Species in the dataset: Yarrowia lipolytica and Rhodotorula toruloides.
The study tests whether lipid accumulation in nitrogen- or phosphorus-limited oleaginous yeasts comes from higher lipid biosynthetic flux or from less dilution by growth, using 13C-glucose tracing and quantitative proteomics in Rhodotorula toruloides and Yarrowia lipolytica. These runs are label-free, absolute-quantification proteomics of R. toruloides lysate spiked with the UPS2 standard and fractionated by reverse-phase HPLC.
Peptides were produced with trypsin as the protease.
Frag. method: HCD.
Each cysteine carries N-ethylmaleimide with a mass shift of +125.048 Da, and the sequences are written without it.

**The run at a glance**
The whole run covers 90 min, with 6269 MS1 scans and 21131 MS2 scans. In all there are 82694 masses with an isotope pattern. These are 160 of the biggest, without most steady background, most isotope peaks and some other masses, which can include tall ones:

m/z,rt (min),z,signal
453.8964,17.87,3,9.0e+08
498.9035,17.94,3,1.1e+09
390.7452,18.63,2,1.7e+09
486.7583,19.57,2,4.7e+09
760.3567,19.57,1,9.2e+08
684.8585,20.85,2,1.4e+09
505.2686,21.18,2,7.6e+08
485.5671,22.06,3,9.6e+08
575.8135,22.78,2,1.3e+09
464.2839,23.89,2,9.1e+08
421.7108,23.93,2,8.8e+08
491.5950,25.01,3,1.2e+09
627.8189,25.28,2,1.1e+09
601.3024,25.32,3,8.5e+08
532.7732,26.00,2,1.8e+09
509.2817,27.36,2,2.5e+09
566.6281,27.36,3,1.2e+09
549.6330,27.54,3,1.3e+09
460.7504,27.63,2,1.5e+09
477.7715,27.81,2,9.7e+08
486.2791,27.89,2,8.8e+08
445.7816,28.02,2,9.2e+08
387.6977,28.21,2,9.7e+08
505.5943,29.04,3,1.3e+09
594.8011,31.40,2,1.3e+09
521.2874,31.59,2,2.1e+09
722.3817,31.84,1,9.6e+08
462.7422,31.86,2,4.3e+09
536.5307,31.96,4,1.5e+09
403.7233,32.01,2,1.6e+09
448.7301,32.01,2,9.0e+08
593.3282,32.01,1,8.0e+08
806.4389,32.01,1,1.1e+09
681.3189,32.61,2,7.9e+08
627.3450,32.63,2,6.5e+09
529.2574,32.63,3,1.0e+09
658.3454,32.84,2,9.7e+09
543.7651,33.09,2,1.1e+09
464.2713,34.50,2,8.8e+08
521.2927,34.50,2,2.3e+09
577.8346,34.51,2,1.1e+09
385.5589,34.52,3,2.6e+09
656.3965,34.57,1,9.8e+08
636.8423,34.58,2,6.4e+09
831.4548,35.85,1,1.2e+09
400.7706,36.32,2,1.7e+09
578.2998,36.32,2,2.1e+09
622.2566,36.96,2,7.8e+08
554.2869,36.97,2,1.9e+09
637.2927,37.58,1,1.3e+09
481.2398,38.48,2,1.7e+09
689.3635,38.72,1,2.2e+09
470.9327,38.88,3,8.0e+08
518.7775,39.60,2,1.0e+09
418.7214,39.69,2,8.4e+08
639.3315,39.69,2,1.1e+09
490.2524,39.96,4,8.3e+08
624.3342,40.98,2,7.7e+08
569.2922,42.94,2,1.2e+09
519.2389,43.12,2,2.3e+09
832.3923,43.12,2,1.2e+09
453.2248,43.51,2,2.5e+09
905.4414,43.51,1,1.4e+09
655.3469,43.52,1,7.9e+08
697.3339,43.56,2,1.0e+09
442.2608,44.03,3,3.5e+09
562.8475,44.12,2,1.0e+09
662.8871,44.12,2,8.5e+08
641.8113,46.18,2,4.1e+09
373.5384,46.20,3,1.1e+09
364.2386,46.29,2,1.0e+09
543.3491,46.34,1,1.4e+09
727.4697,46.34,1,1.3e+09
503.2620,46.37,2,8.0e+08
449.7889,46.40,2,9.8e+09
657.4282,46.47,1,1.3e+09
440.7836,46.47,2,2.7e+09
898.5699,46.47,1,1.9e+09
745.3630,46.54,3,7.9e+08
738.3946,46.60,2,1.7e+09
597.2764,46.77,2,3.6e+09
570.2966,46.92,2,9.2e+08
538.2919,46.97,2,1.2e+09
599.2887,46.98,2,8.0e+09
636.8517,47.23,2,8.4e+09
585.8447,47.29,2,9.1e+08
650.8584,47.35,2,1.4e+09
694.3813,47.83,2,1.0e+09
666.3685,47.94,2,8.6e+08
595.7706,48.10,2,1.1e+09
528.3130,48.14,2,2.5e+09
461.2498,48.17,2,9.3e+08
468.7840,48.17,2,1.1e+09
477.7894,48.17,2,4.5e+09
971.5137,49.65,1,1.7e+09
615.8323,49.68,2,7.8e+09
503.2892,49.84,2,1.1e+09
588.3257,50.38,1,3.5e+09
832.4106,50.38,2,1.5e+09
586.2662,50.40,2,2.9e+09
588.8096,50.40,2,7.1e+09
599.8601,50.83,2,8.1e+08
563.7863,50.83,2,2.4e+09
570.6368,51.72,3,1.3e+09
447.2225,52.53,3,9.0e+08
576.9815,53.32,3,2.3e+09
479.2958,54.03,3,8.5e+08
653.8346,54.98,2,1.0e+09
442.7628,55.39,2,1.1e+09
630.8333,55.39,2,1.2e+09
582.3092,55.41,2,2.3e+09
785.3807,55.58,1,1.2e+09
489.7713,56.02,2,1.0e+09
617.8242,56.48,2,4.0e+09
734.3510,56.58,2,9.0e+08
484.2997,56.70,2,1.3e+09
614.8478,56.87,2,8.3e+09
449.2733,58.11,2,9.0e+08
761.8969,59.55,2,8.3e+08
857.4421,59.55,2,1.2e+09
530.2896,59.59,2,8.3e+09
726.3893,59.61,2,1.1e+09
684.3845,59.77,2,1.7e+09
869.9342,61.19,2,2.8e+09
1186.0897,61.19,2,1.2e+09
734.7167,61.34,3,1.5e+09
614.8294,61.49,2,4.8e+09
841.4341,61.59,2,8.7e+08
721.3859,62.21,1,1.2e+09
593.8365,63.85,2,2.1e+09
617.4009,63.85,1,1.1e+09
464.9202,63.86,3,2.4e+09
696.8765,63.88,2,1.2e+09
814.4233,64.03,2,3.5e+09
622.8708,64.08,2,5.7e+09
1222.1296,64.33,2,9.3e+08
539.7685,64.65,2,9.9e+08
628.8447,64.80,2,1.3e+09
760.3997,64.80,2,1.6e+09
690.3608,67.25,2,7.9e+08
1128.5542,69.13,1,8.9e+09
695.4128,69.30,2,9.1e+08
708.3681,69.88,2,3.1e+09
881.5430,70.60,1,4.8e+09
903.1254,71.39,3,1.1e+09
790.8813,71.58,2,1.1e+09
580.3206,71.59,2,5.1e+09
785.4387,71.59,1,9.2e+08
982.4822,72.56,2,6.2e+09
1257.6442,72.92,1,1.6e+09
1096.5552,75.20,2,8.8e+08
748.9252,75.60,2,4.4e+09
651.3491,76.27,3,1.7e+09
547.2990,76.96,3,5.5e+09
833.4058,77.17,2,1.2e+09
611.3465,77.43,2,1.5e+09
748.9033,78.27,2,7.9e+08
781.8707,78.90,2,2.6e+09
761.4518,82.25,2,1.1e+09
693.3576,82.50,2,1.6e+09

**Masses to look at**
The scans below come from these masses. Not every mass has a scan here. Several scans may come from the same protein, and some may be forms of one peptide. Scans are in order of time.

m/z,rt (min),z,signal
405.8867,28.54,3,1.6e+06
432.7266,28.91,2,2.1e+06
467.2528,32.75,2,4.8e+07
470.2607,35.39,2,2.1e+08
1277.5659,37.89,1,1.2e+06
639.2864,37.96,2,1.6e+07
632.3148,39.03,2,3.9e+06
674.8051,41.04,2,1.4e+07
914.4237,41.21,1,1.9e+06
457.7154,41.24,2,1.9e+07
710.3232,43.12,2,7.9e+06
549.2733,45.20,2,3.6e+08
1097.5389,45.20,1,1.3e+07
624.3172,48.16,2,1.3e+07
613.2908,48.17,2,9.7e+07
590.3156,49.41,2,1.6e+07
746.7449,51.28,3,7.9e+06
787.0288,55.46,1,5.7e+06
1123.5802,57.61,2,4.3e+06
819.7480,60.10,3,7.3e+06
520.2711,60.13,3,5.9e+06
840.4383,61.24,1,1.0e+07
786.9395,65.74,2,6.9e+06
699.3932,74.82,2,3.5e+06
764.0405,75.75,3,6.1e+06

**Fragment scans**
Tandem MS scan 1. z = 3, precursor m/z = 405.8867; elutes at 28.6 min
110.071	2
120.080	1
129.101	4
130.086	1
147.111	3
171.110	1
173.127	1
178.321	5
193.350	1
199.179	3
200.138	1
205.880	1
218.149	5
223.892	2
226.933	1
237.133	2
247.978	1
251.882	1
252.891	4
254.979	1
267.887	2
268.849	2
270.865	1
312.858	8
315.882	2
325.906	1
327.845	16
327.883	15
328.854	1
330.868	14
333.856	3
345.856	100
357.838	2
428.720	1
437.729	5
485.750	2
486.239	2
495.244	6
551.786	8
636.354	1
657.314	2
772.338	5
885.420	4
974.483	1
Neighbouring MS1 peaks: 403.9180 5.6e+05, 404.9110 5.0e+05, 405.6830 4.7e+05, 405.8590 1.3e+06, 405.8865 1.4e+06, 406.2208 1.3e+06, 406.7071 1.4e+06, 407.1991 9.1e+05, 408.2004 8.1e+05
Fragment matches: 147.11: y1; 218.15: y2; 636.35: y5; 437.73: y7 2+; 495.24: y8 2+; 551.79: y9 2+; 129.10: y1-H2O; 130.09: y1-NH3; 200.14: y2-H2O; 428.72: y7-H2O 2+; 486.24: y8-H2O 2+; 199.18: a2; 110.07: H immonium; 120.08: F immonium
Candidates:
1) ILDTHRFDAK: 0.98
From: L domain-like protein (AAT19DRAFT_8593, A0A2T0AHP6)

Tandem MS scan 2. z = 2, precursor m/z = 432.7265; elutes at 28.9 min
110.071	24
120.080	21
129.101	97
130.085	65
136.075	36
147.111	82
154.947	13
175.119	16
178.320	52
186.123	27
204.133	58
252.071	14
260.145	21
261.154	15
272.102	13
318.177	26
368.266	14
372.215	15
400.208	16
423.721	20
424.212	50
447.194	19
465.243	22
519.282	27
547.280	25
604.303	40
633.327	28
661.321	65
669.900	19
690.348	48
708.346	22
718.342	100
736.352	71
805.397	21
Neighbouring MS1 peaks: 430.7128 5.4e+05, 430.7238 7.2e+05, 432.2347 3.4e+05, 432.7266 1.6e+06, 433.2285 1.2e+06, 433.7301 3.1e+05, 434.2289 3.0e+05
Fragment matches: 147.11: y1; 204.13: y2; 261.15: y3; 318.18: y4; 465.24: y5; 708.35: y7; 400.21: b3; 547.28: b4; 604.30: b5; 661.32: b6; 718.34: b7; 129.10: y1-H2O; 130.09: y1-NH3; 186.12: y2-H2O; 372.22: a3; 519.28: a4; 633.33: a6; 690.35: a7; 423.72: precursor-H2O 2+; 424.21: precursor-NH3 2+; 120.08: F immonium
Candidates:
1) RGWFGGGK: 0.99
From: DUF7729 domain-containing protein (FGENESH: predicted gene_12.157, A0A0K3CSH2)

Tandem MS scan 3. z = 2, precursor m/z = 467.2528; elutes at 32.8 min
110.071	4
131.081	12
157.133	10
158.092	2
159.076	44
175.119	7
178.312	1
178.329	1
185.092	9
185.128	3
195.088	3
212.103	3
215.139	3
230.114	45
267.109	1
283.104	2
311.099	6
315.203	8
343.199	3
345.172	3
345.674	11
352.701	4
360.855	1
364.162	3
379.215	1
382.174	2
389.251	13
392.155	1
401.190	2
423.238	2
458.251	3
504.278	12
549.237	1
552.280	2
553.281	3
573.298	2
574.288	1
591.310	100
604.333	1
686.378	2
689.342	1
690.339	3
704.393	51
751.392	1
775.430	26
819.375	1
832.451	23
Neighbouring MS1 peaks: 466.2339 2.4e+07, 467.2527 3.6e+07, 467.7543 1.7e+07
Fragment matches: 175.12: y1; 389.25: y3; 504.28: y4; 591.31: y5; 704.39: y6; 352.70: y6 2+; 775.43: y7; 832.45: y8; 159.08: b2; 230.11: b3; 343.20: b4; 158.09: y1-NH3; 573.30: y5-H2O; 574.29: y5-NH3; 686.38: y6-H2O; 379.22: y7-H2O 2+; 212.10: b3-H2O; 131.08: a2; 315.20: a4; 458.25: precursor-H2O 2+; 157.13: internal AI-CO; 185.13: internal AI; 215.14: internal TL
Candidates:
1) TGAISDTLR: 0.99
From: WD40-repeat-containing domain protein (FGENESH: predicted gene_6.165, A0A0K3CFP0)

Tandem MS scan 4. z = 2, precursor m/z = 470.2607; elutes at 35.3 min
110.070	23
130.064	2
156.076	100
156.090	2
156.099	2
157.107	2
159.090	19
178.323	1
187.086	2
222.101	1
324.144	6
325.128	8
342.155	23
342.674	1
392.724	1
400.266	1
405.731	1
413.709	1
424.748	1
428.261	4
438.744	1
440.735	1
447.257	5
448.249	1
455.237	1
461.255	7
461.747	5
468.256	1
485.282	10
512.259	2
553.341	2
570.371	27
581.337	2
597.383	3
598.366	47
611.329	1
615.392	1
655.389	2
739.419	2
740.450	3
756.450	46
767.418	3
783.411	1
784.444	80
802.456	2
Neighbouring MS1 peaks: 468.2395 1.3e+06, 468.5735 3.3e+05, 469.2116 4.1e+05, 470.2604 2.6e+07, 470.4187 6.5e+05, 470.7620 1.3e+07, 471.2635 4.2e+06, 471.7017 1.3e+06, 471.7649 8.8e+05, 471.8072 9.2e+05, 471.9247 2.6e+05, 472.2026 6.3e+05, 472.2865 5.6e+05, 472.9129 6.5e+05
Fragment matches: 156.08: y1; 342.16: y2; 455.24: y3; 512.26: y4; 611.33: y5; 783.41: y7; 428.26: b4; 485.28: b5; 598.37: b6; 784.44: b7; 392.72: b7 2+; 324.14: y2-H2O; 468.26: b5-NH3; 581.34: b6-NH3; 767.42: b7-NH3; 400.27: a4; 570.37: a6; 756.45: a7; 461.26: precursor-H2O 2+; 461.75: precursor-NH3 2+; 110.07: H immonium; 159.09: W immonium
Candidates:
1) RTAVGIWH: 0.99
From: 60S ribosomal protein L37a (FGENESH: predicted gene_2.640, A0A061BBT3)

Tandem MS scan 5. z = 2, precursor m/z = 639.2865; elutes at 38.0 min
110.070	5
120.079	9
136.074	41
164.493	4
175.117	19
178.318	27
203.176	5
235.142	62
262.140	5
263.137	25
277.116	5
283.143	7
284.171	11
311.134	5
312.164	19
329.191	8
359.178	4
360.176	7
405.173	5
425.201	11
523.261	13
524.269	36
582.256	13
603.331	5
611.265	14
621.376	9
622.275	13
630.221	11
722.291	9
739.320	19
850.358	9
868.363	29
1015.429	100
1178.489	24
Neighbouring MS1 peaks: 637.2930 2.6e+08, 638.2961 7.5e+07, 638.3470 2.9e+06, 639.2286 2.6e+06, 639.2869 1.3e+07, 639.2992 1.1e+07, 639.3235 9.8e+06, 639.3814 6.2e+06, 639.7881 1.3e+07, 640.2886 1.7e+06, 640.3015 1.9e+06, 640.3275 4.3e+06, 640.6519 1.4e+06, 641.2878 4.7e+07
Fragment matches: 262.14: y2; 425.20: y3; 611.27: y5; 739.32: y6; 868.36: y7; 1015.43: y8; 1178.49: y9; 263.14: b2; 722.29: y6-NH3; 850.36: y7-H2O; 235.14: a2; 277.12: internal FE; 283.14: internal YF-CO; 311.13: internal YF; 405.17: internal FEQ; 120.08: F immonium; 136.07: Y immonium
Candidates:
1) VYFEQGEYDK: 0.99
From: BY PROTMAP: gi|472583649|gb|EMS21273.1| stress-induced-phosphoprotein 1 [Rhodosporidium toruloides NP11] gi|647403308|emb|CDR49450.1| RHTO0S26e02036g1_1 [Rhodosporidium toruloides] (FGENESH: predicted gene_4.209, A0A0K3CDB1)

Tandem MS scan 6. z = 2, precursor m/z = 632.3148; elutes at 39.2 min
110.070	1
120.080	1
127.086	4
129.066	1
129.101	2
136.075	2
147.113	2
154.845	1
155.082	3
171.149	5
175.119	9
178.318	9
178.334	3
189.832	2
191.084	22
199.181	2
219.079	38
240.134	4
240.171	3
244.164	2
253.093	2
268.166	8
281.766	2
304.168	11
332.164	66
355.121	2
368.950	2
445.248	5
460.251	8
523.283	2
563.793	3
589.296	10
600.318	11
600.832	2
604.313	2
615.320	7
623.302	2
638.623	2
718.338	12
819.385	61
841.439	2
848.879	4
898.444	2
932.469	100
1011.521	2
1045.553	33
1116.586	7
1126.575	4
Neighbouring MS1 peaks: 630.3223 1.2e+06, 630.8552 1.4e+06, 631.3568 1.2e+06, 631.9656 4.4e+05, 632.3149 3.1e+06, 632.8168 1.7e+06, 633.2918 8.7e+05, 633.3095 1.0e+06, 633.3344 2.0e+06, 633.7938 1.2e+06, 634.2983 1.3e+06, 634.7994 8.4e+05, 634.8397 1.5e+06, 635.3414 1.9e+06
Fragment matches: 175.12: y1; 460.25: y4; 589.30: y5; 718.34: y6; 819.39: y7; 932.47: y8; 1045.55: y9; 523.28: y9 2+; 1116.59: y10; 219.08: b2; 332.16: b3; 445.25: b4; 155.08: b2-CH4SO; 268.17: b3-CH4SO; 191.08: a2; 304.17: a3; 600.32: precursor-CH4SO 2+
Candidates:
1) M(+15.99)AIITEEGVER: 0.99
From: Proteasome subunit beta (FGENESH: predicted gene_5.109, A0A0K3CCR2)

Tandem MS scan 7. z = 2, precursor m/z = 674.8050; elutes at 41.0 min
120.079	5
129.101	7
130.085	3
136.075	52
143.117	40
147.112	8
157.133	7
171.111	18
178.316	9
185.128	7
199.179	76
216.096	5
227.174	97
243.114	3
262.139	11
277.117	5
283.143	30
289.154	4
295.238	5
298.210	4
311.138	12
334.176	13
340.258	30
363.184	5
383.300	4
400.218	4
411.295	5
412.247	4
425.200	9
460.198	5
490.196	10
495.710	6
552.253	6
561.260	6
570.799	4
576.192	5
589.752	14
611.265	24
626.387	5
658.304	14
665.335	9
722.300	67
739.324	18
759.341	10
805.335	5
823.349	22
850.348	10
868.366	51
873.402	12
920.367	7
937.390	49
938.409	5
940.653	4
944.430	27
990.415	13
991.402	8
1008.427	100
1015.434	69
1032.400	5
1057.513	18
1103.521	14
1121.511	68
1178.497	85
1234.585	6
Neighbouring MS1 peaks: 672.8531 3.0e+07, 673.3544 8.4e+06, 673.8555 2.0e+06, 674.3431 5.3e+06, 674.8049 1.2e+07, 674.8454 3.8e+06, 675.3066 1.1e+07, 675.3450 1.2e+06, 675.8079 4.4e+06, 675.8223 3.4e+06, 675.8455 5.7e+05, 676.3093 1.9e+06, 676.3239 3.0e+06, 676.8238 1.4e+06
Against scan 5, this peptide measures about 71.04 Da heavier. Shared peaks include scan 5's y2, y3, y5, y6, y7, y8 and y9. Shifted by that mass: that scan's b2 to 334.18 (b3 here).
Fragment matches: 147.11: y1; 262.14: y2; 425.20: y3; 611.27: y5; 739.32: y6; 868.37: y7; 1015.43: y8; 1178.50: y9; 589.75: y9 2+; 171.11: b2; 334.18: b3; 129.10: y1-H2O; 130.09: y1-NH3; 722.30: y6-NH3; 850.35: y7-H2O; 143.12: a2; 120.08: F immonium; 136.08: Y immonium
Candidates:
1) AVYFEQGEYDK: 0.99
From: BY PROTMAP: gi|472583649|gb|EMS21273.1| stress-induced-phosphoprotein 1 [Rhodosporidium toruloides NP11] gi|647403308|emb|CDR49450.1| RHTO0S26e02036g1_1 [Rhodosporidium toruloides] (FGENESH: predicted gene_4.209, A0A0K3CDB1)

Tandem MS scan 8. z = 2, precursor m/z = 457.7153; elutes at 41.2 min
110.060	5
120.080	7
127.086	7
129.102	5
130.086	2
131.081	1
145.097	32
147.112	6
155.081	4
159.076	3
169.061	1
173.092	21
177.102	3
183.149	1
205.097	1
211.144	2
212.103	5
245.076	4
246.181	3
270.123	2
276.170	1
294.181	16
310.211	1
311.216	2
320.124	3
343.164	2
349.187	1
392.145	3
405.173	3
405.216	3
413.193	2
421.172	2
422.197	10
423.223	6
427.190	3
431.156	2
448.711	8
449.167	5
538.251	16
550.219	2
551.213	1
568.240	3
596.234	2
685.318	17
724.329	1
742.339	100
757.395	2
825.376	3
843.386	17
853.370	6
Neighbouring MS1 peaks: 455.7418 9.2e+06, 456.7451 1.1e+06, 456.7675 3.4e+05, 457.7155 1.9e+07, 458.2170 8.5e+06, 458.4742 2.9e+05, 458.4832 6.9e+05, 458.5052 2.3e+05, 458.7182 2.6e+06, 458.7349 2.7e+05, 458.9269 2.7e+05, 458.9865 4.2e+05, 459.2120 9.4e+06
Fragment matches: 147.11: y1; 294.18: y2; 423.22: y3; 538.25: y4; 685.32: y5; 343.16: y5 2+; 742.34: y6; 843.39: y7; 422.20: y7 2+; 173.09: b2; 129.10: y1-H2O; 130.09: y1-NH3; 276.17: y2-H2O; 405.22: y3-H2O; 724.33: y6-H2O; 825.38: y7-H2O; 413.19: y7-H2O 2+; 155.08: b2-H2O; 212.10: b3-H2O; 145.10: a2; 448.71: precursor-H2O 2+; 131.08: internal TG-CO; 159.08: internal TG; 177.10: internal GF-CO; 205.10: internal GF; 245.08: internal DE; 320.12: internal GFD; 392.15: internal FDE; 421.17: internal TGFD; 449.17: internal GFDE; 120.08: F immonium
Candidates:
1) ATGFDEFK: 0.99
From: L domain-like protein (AAT19DRAFT_8593, A0A2T0AHP6)

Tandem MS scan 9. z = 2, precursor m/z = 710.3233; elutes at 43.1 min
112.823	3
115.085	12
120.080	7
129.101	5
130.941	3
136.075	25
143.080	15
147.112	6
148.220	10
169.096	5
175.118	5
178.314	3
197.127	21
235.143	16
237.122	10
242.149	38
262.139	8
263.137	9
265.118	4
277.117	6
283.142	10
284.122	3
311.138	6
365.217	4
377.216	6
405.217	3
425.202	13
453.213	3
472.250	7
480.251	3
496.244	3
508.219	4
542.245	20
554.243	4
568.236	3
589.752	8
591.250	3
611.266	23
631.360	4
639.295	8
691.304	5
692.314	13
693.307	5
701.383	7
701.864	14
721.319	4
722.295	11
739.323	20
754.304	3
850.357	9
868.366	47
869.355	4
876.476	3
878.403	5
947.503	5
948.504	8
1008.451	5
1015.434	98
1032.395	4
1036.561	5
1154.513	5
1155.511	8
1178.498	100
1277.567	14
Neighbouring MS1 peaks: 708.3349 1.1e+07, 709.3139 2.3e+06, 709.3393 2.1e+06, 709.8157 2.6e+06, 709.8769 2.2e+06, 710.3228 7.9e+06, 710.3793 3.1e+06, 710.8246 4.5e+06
Relative to scan 7, the neutral mass is about 71.04 Da heavier. Shared peaks include scan 7's y2, y3, y5, y6, y7, y8, y9 and y9 2+. Shifted by that mass: that scan's b2 to 242.15 (b3 here).
Fragment matches: 147.11: y1; 262.14: y2; 425.20: y3; 554.24: y4; 611.27: y5; 739.32: y6; 868.37: y7; 1015.43: y8; 508.22: y8 2+; 1178.50: y9; 589.75: y9 2+; 1277.57: y10; 143.08: b2; 242.15: b3; 129.10: y1-H2O; 721.32: y6-H2O; 722.30: y6-NH3; 850.36: y7-H2O; 115.09: a2; 235.14: internal VY-CO; 263.14: internal VY; 277.12: internal FE; 283.14: internal YF-CO; 311.14: internal YF; 568.24: internal YFEQ; 120.08: F immonium; 136.08: Y immonium
Candidates:
1) AAVYFEQGEYDK: 0.99
From: BY PROTMAP: gi|472583649|gb|EMS21273.1| stress-induced-phosphoprotein 1 [Rhodosporidium toruloides NP11] gi|647403308|emb|CDR49450.1| RHTO0S26e02036g1_1 [Rhodosporidium toruloides] (FGENESH: predicted gene_4.209, A0A0K3CDB1)

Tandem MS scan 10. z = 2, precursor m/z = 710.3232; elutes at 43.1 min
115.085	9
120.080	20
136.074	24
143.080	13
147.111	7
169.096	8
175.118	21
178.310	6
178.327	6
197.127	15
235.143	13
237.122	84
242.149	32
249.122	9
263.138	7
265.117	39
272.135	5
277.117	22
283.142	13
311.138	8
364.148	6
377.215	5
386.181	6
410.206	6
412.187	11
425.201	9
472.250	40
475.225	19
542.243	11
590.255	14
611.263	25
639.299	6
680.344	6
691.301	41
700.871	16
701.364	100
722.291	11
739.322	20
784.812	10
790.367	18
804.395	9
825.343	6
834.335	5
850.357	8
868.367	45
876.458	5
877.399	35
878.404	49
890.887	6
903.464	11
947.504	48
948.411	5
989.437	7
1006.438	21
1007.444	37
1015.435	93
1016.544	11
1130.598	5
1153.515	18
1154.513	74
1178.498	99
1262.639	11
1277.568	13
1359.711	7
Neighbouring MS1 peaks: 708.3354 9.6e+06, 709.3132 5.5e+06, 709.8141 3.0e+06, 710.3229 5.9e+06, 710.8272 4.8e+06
The same precursor as scan 9 and at about the same time. Shared peaks include scan 9's y1, y3, y5, y6, y7, y8, y9 and y10.
Fragment matches: 147.11: y1; 425.20: y3; 611.26: y5; 739.32: y6; 868.37: y7; 1015.44: y8; 1178.50: y9; 1277.57: y10; 143.08: b2; 242.15: b3; 722.29: y6-NH3; 850.36: y7-H2O; 115.09: a2; 410.21: internal VYF; 120.08: F immonium; 136.07: Y immonium
Candidates:
1) AAVYFEQGEYDK: 0.99
From: BY PROTMAP: gi|472583649|gb|EMS21273.1| stress-induced-phosphoprotein 1 [Rhodosporidium toruloides NP11] gi|647403308|emb|CDR49450.1| RHTO0S26e02036g1_1 [Rhodosporidium toruloides] (FGENESH: predicted gene_4.209, A0A0K3CDB1)

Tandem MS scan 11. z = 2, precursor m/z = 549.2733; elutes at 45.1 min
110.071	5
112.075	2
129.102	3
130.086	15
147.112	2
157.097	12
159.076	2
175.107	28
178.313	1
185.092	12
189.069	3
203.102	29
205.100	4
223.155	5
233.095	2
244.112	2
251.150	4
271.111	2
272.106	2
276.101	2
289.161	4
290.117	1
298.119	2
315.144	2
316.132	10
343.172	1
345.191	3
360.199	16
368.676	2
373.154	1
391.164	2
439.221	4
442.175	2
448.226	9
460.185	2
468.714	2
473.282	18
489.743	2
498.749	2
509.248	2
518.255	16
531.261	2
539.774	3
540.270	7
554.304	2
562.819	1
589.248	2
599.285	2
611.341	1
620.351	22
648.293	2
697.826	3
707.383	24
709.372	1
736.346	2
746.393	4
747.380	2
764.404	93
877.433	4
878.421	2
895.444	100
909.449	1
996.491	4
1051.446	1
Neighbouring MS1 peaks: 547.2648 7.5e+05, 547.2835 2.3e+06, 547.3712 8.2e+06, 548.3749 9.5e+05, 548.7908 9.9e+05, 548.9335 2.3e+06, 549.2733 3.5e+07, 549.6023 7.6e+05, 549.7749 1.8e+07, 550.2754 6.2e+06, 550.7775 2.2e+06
Fragment matches: 289.16: y2; 360.20: y3; 473.28: y4; 620.35: y5; 707.38: y6; 764.40: y7; 895.44: y8; 448.23: y8 2+; 996.49: y9; 498.75: y9 2+; 203.10: b2; 391.16: b4; 343.17: y3-NH3; 345.19: y6-H2O 2+; 746.39: y7-H2O; 747.38: y7-NH3; 877.43: y8-H2O; 878.42: y8-NH3; 439.22: y8-H2O 2+; 489.74: y9-H2O 2+; 185.09: b2-H2O; 316.13: b3-H2O; 373.15: b4-H2O; 460.19: b5-H2O; 175.11: a2; 540.27: precursor-H2O 2+; 189.07: internal MG; 205.10: internal TM-CO; 233.10: internal TM; 272.11: internal TMG-H2O; 276.10: internal MGS; 290.12: internal TMG
Candidates:
1) TTMGSFIANR: 0.99
From: Proteasome subunit beta (FGENESH: predicted gene_5.109, A0A0K3CCR2)

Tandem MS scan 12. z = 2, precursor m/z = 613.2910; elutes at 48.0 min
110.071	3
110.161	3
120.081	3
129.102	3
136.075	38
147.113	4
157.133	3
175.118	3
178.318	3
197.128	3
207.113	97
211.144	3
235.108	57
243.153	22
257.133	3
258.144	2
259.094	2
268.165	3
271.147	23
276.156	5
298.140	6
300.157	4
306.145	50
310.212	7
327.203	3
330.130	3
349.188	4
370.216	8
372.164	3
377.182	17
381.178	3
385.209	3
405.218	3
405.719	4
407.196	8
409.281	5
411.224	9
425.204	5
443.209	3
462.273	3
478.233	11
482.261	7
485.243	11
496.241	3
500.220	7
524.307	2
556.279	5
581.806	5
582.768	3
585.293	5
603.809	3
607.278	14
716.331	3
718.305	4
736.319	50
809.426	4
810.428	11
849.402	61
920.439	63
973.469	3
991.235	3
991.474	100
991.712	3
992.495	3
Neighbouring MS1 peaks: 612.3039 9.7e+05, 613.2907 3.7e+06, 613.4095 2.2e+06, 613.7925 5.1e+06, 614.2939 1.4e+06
Fragment matches: 147.11: y1; 276.16: y2; 407.20: y3; 478.23: y4; 607.28: y5; 736.32: y6; 849.40: y7; 425.20: y7 2+; 920.44: y8; 991.47: y9; 496.24: y9 2+; 235.11: b2; 306.15: b3; 377.18: b4; 129.10: y1-H2O; 258.14: y2-H2O; 718.31: y6-H2O; 973.47: y9-H2O; 207.11: a2; 349.19: a4; 259.09: internal EE; 330.13: internal EEA; 385.21: internal AAIE; 136.08: Y immonium
Candidates:
1) AYAAIEEAMEK: 0.99
From: BY PROTMAP: gi|472583649|gb|EMS21273.1| stress-induced-phosphoprotein 1 [Rhodosporidium toruloides NP11] gi|647403308|emb|CDR49450.1| RHTO0S26e02036g1_1 [Rhodosporidium toruloides] (FGENESH: predicted gene_4.209, A0A0K3CDB1)

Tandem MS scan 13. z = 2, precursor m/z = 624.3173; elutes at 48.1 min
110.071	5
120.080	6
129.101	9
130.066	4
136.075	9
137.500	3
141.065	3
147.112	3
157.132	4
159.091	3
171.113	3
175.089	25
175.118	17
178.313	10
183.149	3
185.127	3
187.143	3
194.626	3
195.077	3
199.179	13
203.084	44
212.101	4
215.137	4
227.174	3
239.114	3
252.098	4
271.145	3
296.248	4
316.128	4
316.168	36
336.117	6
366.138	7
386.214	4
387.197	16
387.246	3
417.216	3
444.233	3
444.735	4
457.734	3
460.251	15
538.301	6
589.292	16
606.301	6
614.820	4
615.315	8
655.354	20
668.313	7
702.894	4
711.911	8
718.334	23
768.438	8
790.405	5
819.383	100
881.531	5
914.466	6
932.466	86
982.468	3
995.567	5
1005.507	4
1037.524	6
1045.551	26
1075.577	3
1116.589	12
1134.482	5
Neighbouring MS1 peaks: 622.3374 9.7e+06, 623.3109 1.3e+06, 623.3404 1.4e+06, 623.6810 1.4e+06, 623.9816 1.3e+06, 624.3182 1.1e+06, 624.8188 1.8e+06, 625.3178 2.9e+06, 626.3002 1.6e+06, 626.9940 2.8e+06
Against scan 6, the neutral mass is about 15.99 Da lighter. Recurring here: that scan's y1, y4, y5, y6, y7, y8, y9 and y10. Shifted by that mass: scan 6's b2 to 203.08, b3 to 316.17.
Fragment matches: 175.12: y1; 460.25: y4; 589.29: y5; 718.33: y6; 819.38: y7; 932.47: y8; 1045.55: y9; 1116.59: y10; 203.08: b2; 316.17: b3; 457.73: y8-H2O 2+; 175.09: a2; 615.32: precursor-H2O 2+; 157.13: internal AI-CO; 185.13: internal AI; 187.14: internal IT-CO; 199.18: internal II-CO; 215.14: internal IT; 227.17: internal II
Candidates:
1) MAIITEEGVER: 0.99
From: Proteasome subunit beta (FGENESH: predicted gene_5.109, A0A0K3CCR2)

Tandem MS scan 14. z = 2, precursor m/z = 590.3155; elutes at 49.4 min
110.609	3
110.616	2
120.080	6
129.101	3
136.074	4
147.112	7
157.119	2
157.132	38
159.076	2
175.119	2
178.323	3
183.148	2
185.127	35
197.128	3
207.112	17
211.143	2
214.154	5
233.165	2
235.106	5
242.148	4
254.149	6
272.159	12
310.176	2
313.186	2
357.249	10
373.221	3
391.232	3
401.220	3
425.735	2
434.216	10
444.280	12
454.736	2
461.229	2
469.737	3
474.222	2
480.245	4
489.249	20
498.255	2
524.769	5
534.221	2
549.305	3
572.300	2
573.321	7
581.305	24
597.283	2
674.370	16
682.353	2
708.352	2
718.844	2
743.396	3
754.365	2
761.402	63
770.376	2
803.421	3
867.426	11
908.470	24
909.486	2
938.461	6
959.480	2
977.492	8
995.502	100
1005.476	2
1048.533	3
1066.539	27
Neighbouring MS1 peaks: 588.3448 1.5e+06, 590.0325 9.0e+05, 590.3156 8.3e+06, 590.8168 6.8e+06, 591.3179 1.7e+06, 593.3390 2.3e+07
Fragment matches: 147.11: y1; 357.25: y3; 444.28: y4; 573.32: y5; 674.37: y6; 761.40: y7; 908.47: y8; 454.74: y8 2+; 995.50: y9; 498.26: y9 2+; 1066.54: y10; 185.13: b2; 272.16: b3; 129.10: y1-H2O; 743.40: y7-H2O; 977.49: y9-H2O; 489.25: y9-H2O 2+; 1048.53: y10-H2O; 524.77: y10-H2O 2+; 254.15: b3-H2O; 401.22: b4-H2O; 157.13: a2; 581.31: precursor-H2O 2+; 159.08: internal AS; 183.15: internal PI-CO; 207.11: internal SF-CO; 211.14: internal PI; 235.11: internal SF; 120.08: F immonium
Candidates:
1) LASFSTESPIK: 0.99
From: Pre-rRNA-processing protein RIX1 (FGENESH: predicted gene_8.306, A0A0K3CJB4)

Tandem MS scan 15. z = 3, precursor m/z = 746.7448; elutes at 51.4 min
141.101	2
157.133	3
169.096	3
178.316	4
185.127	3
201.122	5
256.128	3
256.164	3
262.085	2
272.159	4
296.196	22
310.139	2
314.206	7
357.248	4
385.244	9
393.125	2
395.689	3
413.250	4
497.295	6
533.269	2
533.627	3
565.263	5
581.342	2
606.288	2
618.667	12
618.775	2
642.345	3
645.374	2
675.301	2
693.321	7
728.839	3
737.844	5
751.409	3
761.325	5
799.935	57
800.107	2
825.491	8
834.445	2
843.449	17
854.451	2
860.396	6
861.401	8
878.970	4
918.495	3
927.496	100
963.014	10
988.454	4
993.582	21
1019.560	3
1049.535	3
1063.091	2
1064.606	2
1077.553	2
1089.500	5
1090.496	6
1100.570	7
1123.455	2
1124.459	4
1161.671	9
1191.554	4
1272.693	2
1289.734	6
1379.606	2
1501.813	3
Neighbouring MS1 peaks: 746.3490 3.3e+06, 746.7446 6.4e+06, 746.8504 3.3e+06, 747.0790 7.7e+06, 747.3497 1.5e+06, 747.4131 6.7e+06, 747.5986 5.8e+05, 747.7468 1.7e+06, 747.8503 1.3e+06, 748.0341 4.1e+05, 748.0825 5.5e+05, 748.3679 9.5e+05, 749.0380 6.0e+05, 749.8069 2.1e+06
Fragment matches: 825.49: y8; 413.25: y8 2+; 993.58: y10; 497.30: y10 2+; 1064.61: y11; 1161.67: y12; 581.34: y12 2+; 1289.73: y13; 645.37: y13 2+; 1501.81: y15; 751.41: y15 2+; 799.94: y16 2+; 843.45: y17 2+; 878.97: y18 2+; 927.50: y19 2+; 963.01: y20 2+; 642.35: y20 3+; 1019.56: y21 2+; 201.12: b2; 314.21: b3; 385.24: b4; 1077.55: b11; 1272.69: y13-NH3; 834.45: y17-H2O 2+; 918.50: y19-H2O 2+; 296.20: b3-H2O; 357.25: a4; 141.10: internal AP-CO; 157.13: internal LA-CO; 169.10: internal AP; 185.13: internal LA; 256.13: internal PAS; 272.16: internal SLA; 310.14: internal PPD; 565.26: internal PASPPD; 606.29: internal PPDQPA
Candidates:
1) LSLAPASPPDQPAPAPSGRPALK: 0.99
From: mitogen-activated protein kinase kinase (FGENESH: predicted gene_6.326, A0A0K3CF10)
Likely also present: LGMTTQVCSAAER (2+), giving 533.27: y5; 761.33: y6; 860.40: y7; 988.45: y8; 1089.50: y9

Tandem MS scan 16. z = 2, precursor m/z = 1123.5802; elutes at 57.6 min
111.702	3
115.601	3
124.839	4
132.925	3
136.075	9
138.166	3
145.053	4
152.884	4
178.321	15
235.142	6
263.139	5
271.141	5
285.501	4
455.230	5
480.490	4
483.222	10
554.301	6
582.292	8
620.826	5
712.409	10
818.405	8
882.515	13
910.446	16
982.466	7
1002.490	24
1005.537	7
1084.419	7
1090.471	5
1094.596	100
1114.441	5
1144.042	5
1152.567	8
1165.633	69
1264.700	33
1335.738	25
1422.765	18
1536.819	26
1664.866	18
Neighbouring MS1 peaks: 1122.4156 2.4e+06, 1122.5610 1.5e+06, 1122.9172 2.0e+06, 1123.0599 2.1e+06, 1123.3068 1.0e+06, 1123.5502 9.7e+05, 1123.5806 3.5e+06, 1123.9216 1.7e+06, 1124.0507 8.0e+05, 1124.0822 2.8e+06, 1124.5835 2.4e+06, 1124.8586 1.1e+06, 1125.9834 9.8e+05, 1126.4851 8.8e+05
Fragment matches: 712.41: y7; 882.52: y9; 1094.60: y11; 1165.63: y12; 1264.70: y13; 1335.74: y14; 1422.77: y15; 1536.82: y16; 1664.87: y17; 263.14: b2; 483.22: b4; 582.29: b5; 982.47: b9; 1152.57: b11; 271.14: y3-H2O; 235.14: a2; 455.23: a4; 554.30: a5; 136.08: Y immonium
Candidates:
1) VYYGVQNSAVAPDAVRPVAQAA: 0.99
From: ADP-ribosylation factor family-domain containing protein (AAT19DRAFT_13962, A0A2T0AAA1)

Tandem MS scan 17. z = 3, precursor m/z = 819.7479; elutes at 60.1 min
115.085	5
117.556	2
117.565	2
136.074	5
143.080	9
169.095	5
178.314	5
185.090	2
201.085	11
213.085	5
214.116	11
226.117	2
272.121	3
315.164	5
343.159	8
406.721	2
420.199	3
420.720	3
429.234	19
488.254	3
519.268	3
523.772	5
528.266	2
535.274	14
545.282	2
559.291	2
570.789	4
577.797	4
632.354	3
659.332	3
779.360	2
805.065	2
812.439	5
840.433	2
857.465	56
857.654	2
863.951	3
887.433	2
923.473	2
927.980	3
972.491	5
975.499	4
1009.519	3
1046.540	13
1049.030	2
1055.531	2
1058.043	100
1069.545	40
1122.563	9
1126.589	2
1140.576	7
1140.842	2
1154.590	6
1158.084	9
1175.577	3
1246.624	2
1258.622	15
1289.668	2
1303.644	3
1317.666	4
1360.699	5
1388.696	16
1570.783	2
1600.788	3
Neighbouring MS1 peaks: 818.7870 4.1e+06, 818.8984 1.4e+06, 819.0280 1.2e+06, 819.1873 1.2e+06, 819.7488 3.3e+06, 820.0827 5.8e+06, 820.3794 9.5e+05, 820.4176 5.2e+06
Fragment matches: 420.20: y3; 519.27: y4; 632.35: y5; 857.47: y7; 429.23: y7 2+; 972.49: y8; 1069.55: y9; 535.27: y9 2+; 1140.58: y10; 570.79: y10 2+; 1303.64: y11; 1570.78: y14; 863.95: y15 2+; 927.98: y16 2+; 1009.52: y17 2+; 1058.04: y18 2+; 1122.56: y19 2+; 1158.08: y20 2+; 143.08: b2; 214.12: b3; 343.16: b4; 887.43: b8; 1055.53: b10; 528.27: b10 2+; 1154.59: b11; 577.80: b11 2+; 1317.67: b12; 659.33: b12 2+; 1388.70: b13; 1600.79: b15; 840.43: y7-NH3; 420.72: y7-NH3 2+; 1049.03: y18-H2O 2+; 115.09: a2; 315.16: a4; 1126.59: a11; 1289.67: a12; 1360.70: a13; 169.10: internal PA; 185.09: internal PD-CO; 201.09: internal AE; 213.09: internal PD; 226.12: internal PQ; 272.12: internal AAE; 545.28: internal PYQR; 136.07: Y immonium
Candidates:
1) AAAEPYQRPAVYAPDPQLVNMR: 0.99
From: BY PROTMAP: gi|647396655|emb|CDR39094.1| RHTO0S04e01156g1_1 [Rhodosporidium toruloides] (FGENESH: predicted gene_9.312, A0A0K3CKW9)

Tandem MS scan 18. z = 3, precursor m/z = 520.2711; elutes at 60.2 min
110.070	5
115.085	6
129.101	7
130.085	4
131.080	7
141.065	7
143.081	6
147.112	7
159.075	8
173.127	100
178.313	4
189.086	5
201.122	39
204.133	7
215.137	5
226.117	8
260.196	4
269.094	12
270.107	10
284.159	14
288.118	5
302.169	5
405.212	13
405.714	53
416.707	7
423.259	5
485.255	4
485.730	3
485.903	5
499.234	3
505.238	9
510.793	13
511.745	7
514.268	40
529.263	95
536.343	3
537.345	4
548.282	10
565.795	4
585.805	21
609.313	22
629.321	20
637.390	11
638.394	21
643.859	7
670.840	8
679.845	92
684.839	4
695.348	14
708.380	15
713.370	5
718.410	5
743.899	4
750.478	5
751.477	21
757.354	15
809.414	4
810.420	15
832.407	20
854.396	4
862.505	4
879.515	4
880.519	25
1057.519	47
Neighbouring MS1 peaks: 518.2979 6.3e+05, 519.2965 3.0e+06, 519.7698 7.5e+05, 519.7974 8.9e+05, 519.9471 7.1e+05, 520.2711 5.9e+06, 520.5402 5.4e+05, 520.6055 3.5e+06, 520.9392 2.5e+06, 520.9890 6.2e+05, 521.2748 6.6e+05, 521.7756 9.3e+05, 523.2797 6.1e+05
Fragment matches: 147.11: y1; 204.13: y2; 548.28: y5; 695.35: y6; 832.41: y7; 416.71: y7 2+; 1057.52: y9; 529.26: y9 2+; 585.81: y10 2+; 629.32: y11 2+; 679.85: y12 2+; 201.12: b2; 302.17: b3; 129.10: y1-H2O; 130.09: y1-NH3; 670.84: y12-H2O 2+; 284.16: b3-H2O; 173.13: a2; 514.27: precursor-H2O 3+; 131.08: internal GT-CO; 141.07: internal GT-H2O; 159.08: internal GT; 189.09: internal TS; 215.14: internal LT; 226.12: internal PQ; 110.07: H immonium
Candidates:
1) SLTSLPQHFGTWGK: 0.99
From: L domain-like protein (AAT19DRAFT_8593, A0A2T0AHP6)

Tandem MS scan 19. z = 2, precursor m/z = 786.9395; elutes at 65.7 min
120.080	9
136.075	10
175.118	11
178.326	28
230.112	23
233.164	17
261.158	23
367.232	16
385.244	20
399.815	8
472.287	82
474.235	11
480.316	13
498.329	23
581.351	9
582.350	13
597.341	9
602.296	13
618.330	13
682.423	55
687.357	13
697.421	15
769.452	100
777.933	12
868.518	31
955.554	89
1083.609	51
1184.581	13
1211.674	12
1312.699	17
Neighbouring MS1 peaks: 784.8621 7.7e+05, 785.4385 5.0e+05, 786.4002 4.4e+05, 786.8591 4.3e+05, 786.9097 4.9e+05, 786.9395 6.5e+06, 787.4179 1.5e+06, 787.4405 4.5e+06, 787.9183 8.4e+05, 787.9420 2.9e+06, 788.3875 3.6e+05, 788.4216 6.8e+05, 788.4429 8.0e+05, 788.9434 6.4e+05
Fragment matches: 175.12: y1; 472.29: y4; 682.42: y6; 769.45: y7; 868.52: y8; 955.55: y9; 1083.61: y10; 1211.67: y11; 1312.70: y12; 261.16: b2; 618.33: b5; 597.34: y11-H2O 2+; 687.36: b6-H2O; 233.16: a2; 777.93: precursor-H2O 2+; 230.11: internal TQ; 120.08: F immonium
Candidates:
1) FLTQQSVSPIPLSR: 0.99
From: DUF7729 domain-containing protein (FGENESH: predicted gene_12.157, A0A0K3CSH2)

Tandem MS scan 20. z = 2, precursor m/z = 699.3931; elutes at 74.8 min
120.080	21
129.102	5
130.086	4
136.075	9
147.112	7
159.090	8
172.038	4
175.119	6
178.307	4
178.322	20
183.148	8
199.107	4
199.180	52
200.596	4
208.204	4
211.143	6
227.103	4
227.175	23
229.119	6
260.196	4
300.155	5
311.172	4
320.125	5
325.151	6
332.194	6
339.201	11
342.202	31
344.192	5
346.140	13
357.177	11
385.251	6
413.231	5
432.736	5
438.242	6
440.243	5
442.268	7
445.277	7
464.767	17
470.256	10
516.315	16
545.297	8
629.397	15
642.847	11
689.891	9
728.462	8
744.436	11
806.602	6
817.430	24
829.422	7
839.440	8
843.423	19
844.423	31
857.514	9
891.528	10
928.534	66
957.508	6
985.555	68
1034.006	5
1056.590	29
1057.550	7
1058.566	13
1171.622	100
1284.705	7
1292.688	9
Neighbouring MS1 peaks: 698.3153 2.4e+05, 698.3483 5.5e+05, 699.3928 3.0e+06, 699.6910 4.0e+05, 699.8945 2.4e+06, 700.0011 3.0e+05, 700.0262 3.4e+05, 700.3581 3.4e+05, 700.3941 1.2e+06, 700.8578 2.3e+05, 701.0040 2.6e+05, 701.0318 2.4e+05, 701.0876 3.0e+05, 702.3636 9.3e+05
Fragment matches: 147.11: y1; 332.19: y3; 445.28: y4; 516.32: y5; 629.40: y6; 928.53: y9; 464.77: y9 2+; 985.56: y10; 1056.59: y11; 1171.62: y12; 1284.71: y13; 642.85: y13 2+; 227.18: b2; 342.20: b3; 470.26: b5; 129.10: y1-H2O; 130.09: y1-NH3; 199.18: a2; 442.27: a5; 229.12: internal LD; 300.16: internal LDA; 357.18: internal LDAG
Candidates:
1) ILDAGPMALALNAK: 0.99
From: L domain-like protein (AAT19DRAFT_8593, A0A2T0AHP6)

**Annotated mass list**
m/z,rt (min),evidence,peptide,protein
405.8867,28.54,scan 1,ILDTHRFDAK,L domain-like protein (A0A2T0AHP6)
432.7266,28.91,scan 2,RGWFGGGK,DUF7729 domain-containing protein (A0A0K3CSH2)
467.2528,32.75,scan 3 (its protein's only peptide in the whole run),TGAISDTLR,WD40-repeat-containing domain protein (A0A0K3CFP0) (rests on one peptide)
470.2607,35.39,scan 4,RTAVGIWH,60S ribosomal protein L37a (A0A061BBT3)
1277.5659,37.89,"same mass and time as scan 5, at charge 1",VYFEQGEYDK,BY PROTMAP: gi|472583649|gb|EMS21273.1| stress-induced-phosphoprotein 1 [Rhodosporidium toruloides NP11] gi|647403308|emb|CDR49450.1| RHTO0S26e02036g1_1 [Rhodosporidium toruloides] (A0A0K3CDB1)
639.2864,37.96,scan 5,VYFEQGEYDK,BY PROTMAP: gi|472583649|gb|EMS21273.1| stress-induced-phosphoprotein 1 [Rhodosporidium toruloides NP11] gi|647403308|emb|CDR49450.1| RHTO0S26e02036g1_1 [Rhodosporidium toruloides] (A0A0K3CDB1)
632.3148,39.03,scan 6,M(+15.99)AIITEEGVER,Proteasome subunit beta (A0A0K3CCR2)
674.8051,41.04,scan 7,AVYFEQGEYDK,BY PROTMAP: gi|472583649|gb|EMS21273.1| stress-induced-phosphoprotein 1 [Rhodosporidium toruloides NP11] gi|647403308|emb|CDR49450.1| RHTO0S26e02036g1_1 [Rhodosporidium toruloides] (A0A0K3CDB1)
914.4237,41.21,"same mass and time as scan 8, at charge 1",ATGFDEFK,L domain-like protein (A0A2T0AHP6)
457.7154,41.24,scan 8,ATGFDEFK,L domain-like protein (A0A2T0AHP6)
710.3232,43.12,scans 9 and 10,AAVYFEQGEYDK,BY PROTMAP: gi|472583649|gb|EMS21273.1| stress-induced-phosphoprotein 1 [Rhodosporidium toruloides NP11] gi|647403308|emb|CDR49450.1| RHTO0S26e02036g1_1 [Rhodosporidium toruloides] (A0A0K3CDB1)
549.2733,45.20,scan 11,TTMGSFIANR,Proteasome subunit beta (A0A0K3CCR2)
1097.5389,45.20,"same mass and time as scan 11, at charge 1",TTMGSFIANR,Proteasome subunit beta (A0A0K3CCR2)
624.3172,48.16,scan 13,MAIITEEGVER,Proteasome subunit beta (A0A0K3CCR2)
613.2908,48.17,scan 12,AYAAIEEAMEK,BY PROTMAP: gi|472583649|gb|EMS21273.1| stress-induced-phosphoprotein 1 [Rhodosporidium toruloides NP11] gi|647403308|emb|CDR49450.1| RHTO0S26e02036g1_1 [Rhodosporidium toruloides] (A0A0K3CDB1)
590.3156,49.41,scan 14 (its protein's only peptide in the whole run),LASFSTESPIK,Pre-rRNA-processing protein RIX1 (A0A0K3CJB4) (rests on one peptide)
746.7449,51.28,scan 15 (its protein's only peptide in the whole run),LSLAPASPPDQPAPAPSGRPALK,mitogen-activated protein kinase kinase (A0A0K3CF10) (rests on one peptide)
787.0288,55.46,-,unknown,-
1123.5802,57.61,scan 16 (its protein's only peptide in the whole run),VYYGVQNSAVAPDAVRPVAQAA,ADP-ribosylation factor family-domain containing protein (A0A2T0AAA1) (rests on one peptide)
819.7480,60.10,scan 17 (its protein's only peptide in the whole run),AAAEPYQRPAVYAPDPQLVNMR,BY PROTMAP: gi|647396655|emb|CDR39094.1| RHTO0S04e01156g1_1 [Rhodosporidium toruloides] (A0A0K3CKW9) (rests on one peptide)
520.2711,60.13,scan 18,SLTSLPQHFGTWGK,L domain-like protein (A0A2T0AHP6)
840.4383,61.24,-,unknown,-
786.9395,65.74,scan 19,FLTQQSVSPIPLSR,DUF7729 domain-containing protein (A0A0K3CSH2)
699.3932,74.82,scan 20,ILDAGPMALALNAK,L domain-like protein (A0A2T0AHP6)
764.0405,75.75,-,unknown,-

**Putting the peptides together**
- Scans 1, 8, 18 and 20: 4 peptides of L domain-like protein (AAT19DRAFT_8593, A0A2T0AHP6). These scans cover residues 246-259, 309-316, 328-337 and 354-367 of its 639 residues.
- Scans 2 and 19: 2 peptides of DUF7729 domain-containing protein (FGENESH: predicted gene_12.157, A0A0K3CSH2). These scans cover residues 295-308 and 439-446 of its 950 residues.
- Scans 5, 7, 9, 10 and 12: 4 peptides of BY PROTMAP: gi|472583649|gb|EMS21273.1| stress-induced-phosphoprotein 1 [Rhodosporidium toruloides NP11] gi|647403308|emb|CDR49450.1| RHTO0S26e02036g1_1 [Rhodosporidium toruloides] (FGENESH: predicted gene_4.209, A0A0K3CDB1). These scans cover residues 50-61 and 231-241 of its 335 residues.
- Scans 6, 11 and 13: 2 peptides of Proteasome subunit beta (FGENESH: predicted gene_5.109, A0A0K3CCR2). These scans cover residues 45-54 and 199-209 of its 225 residues.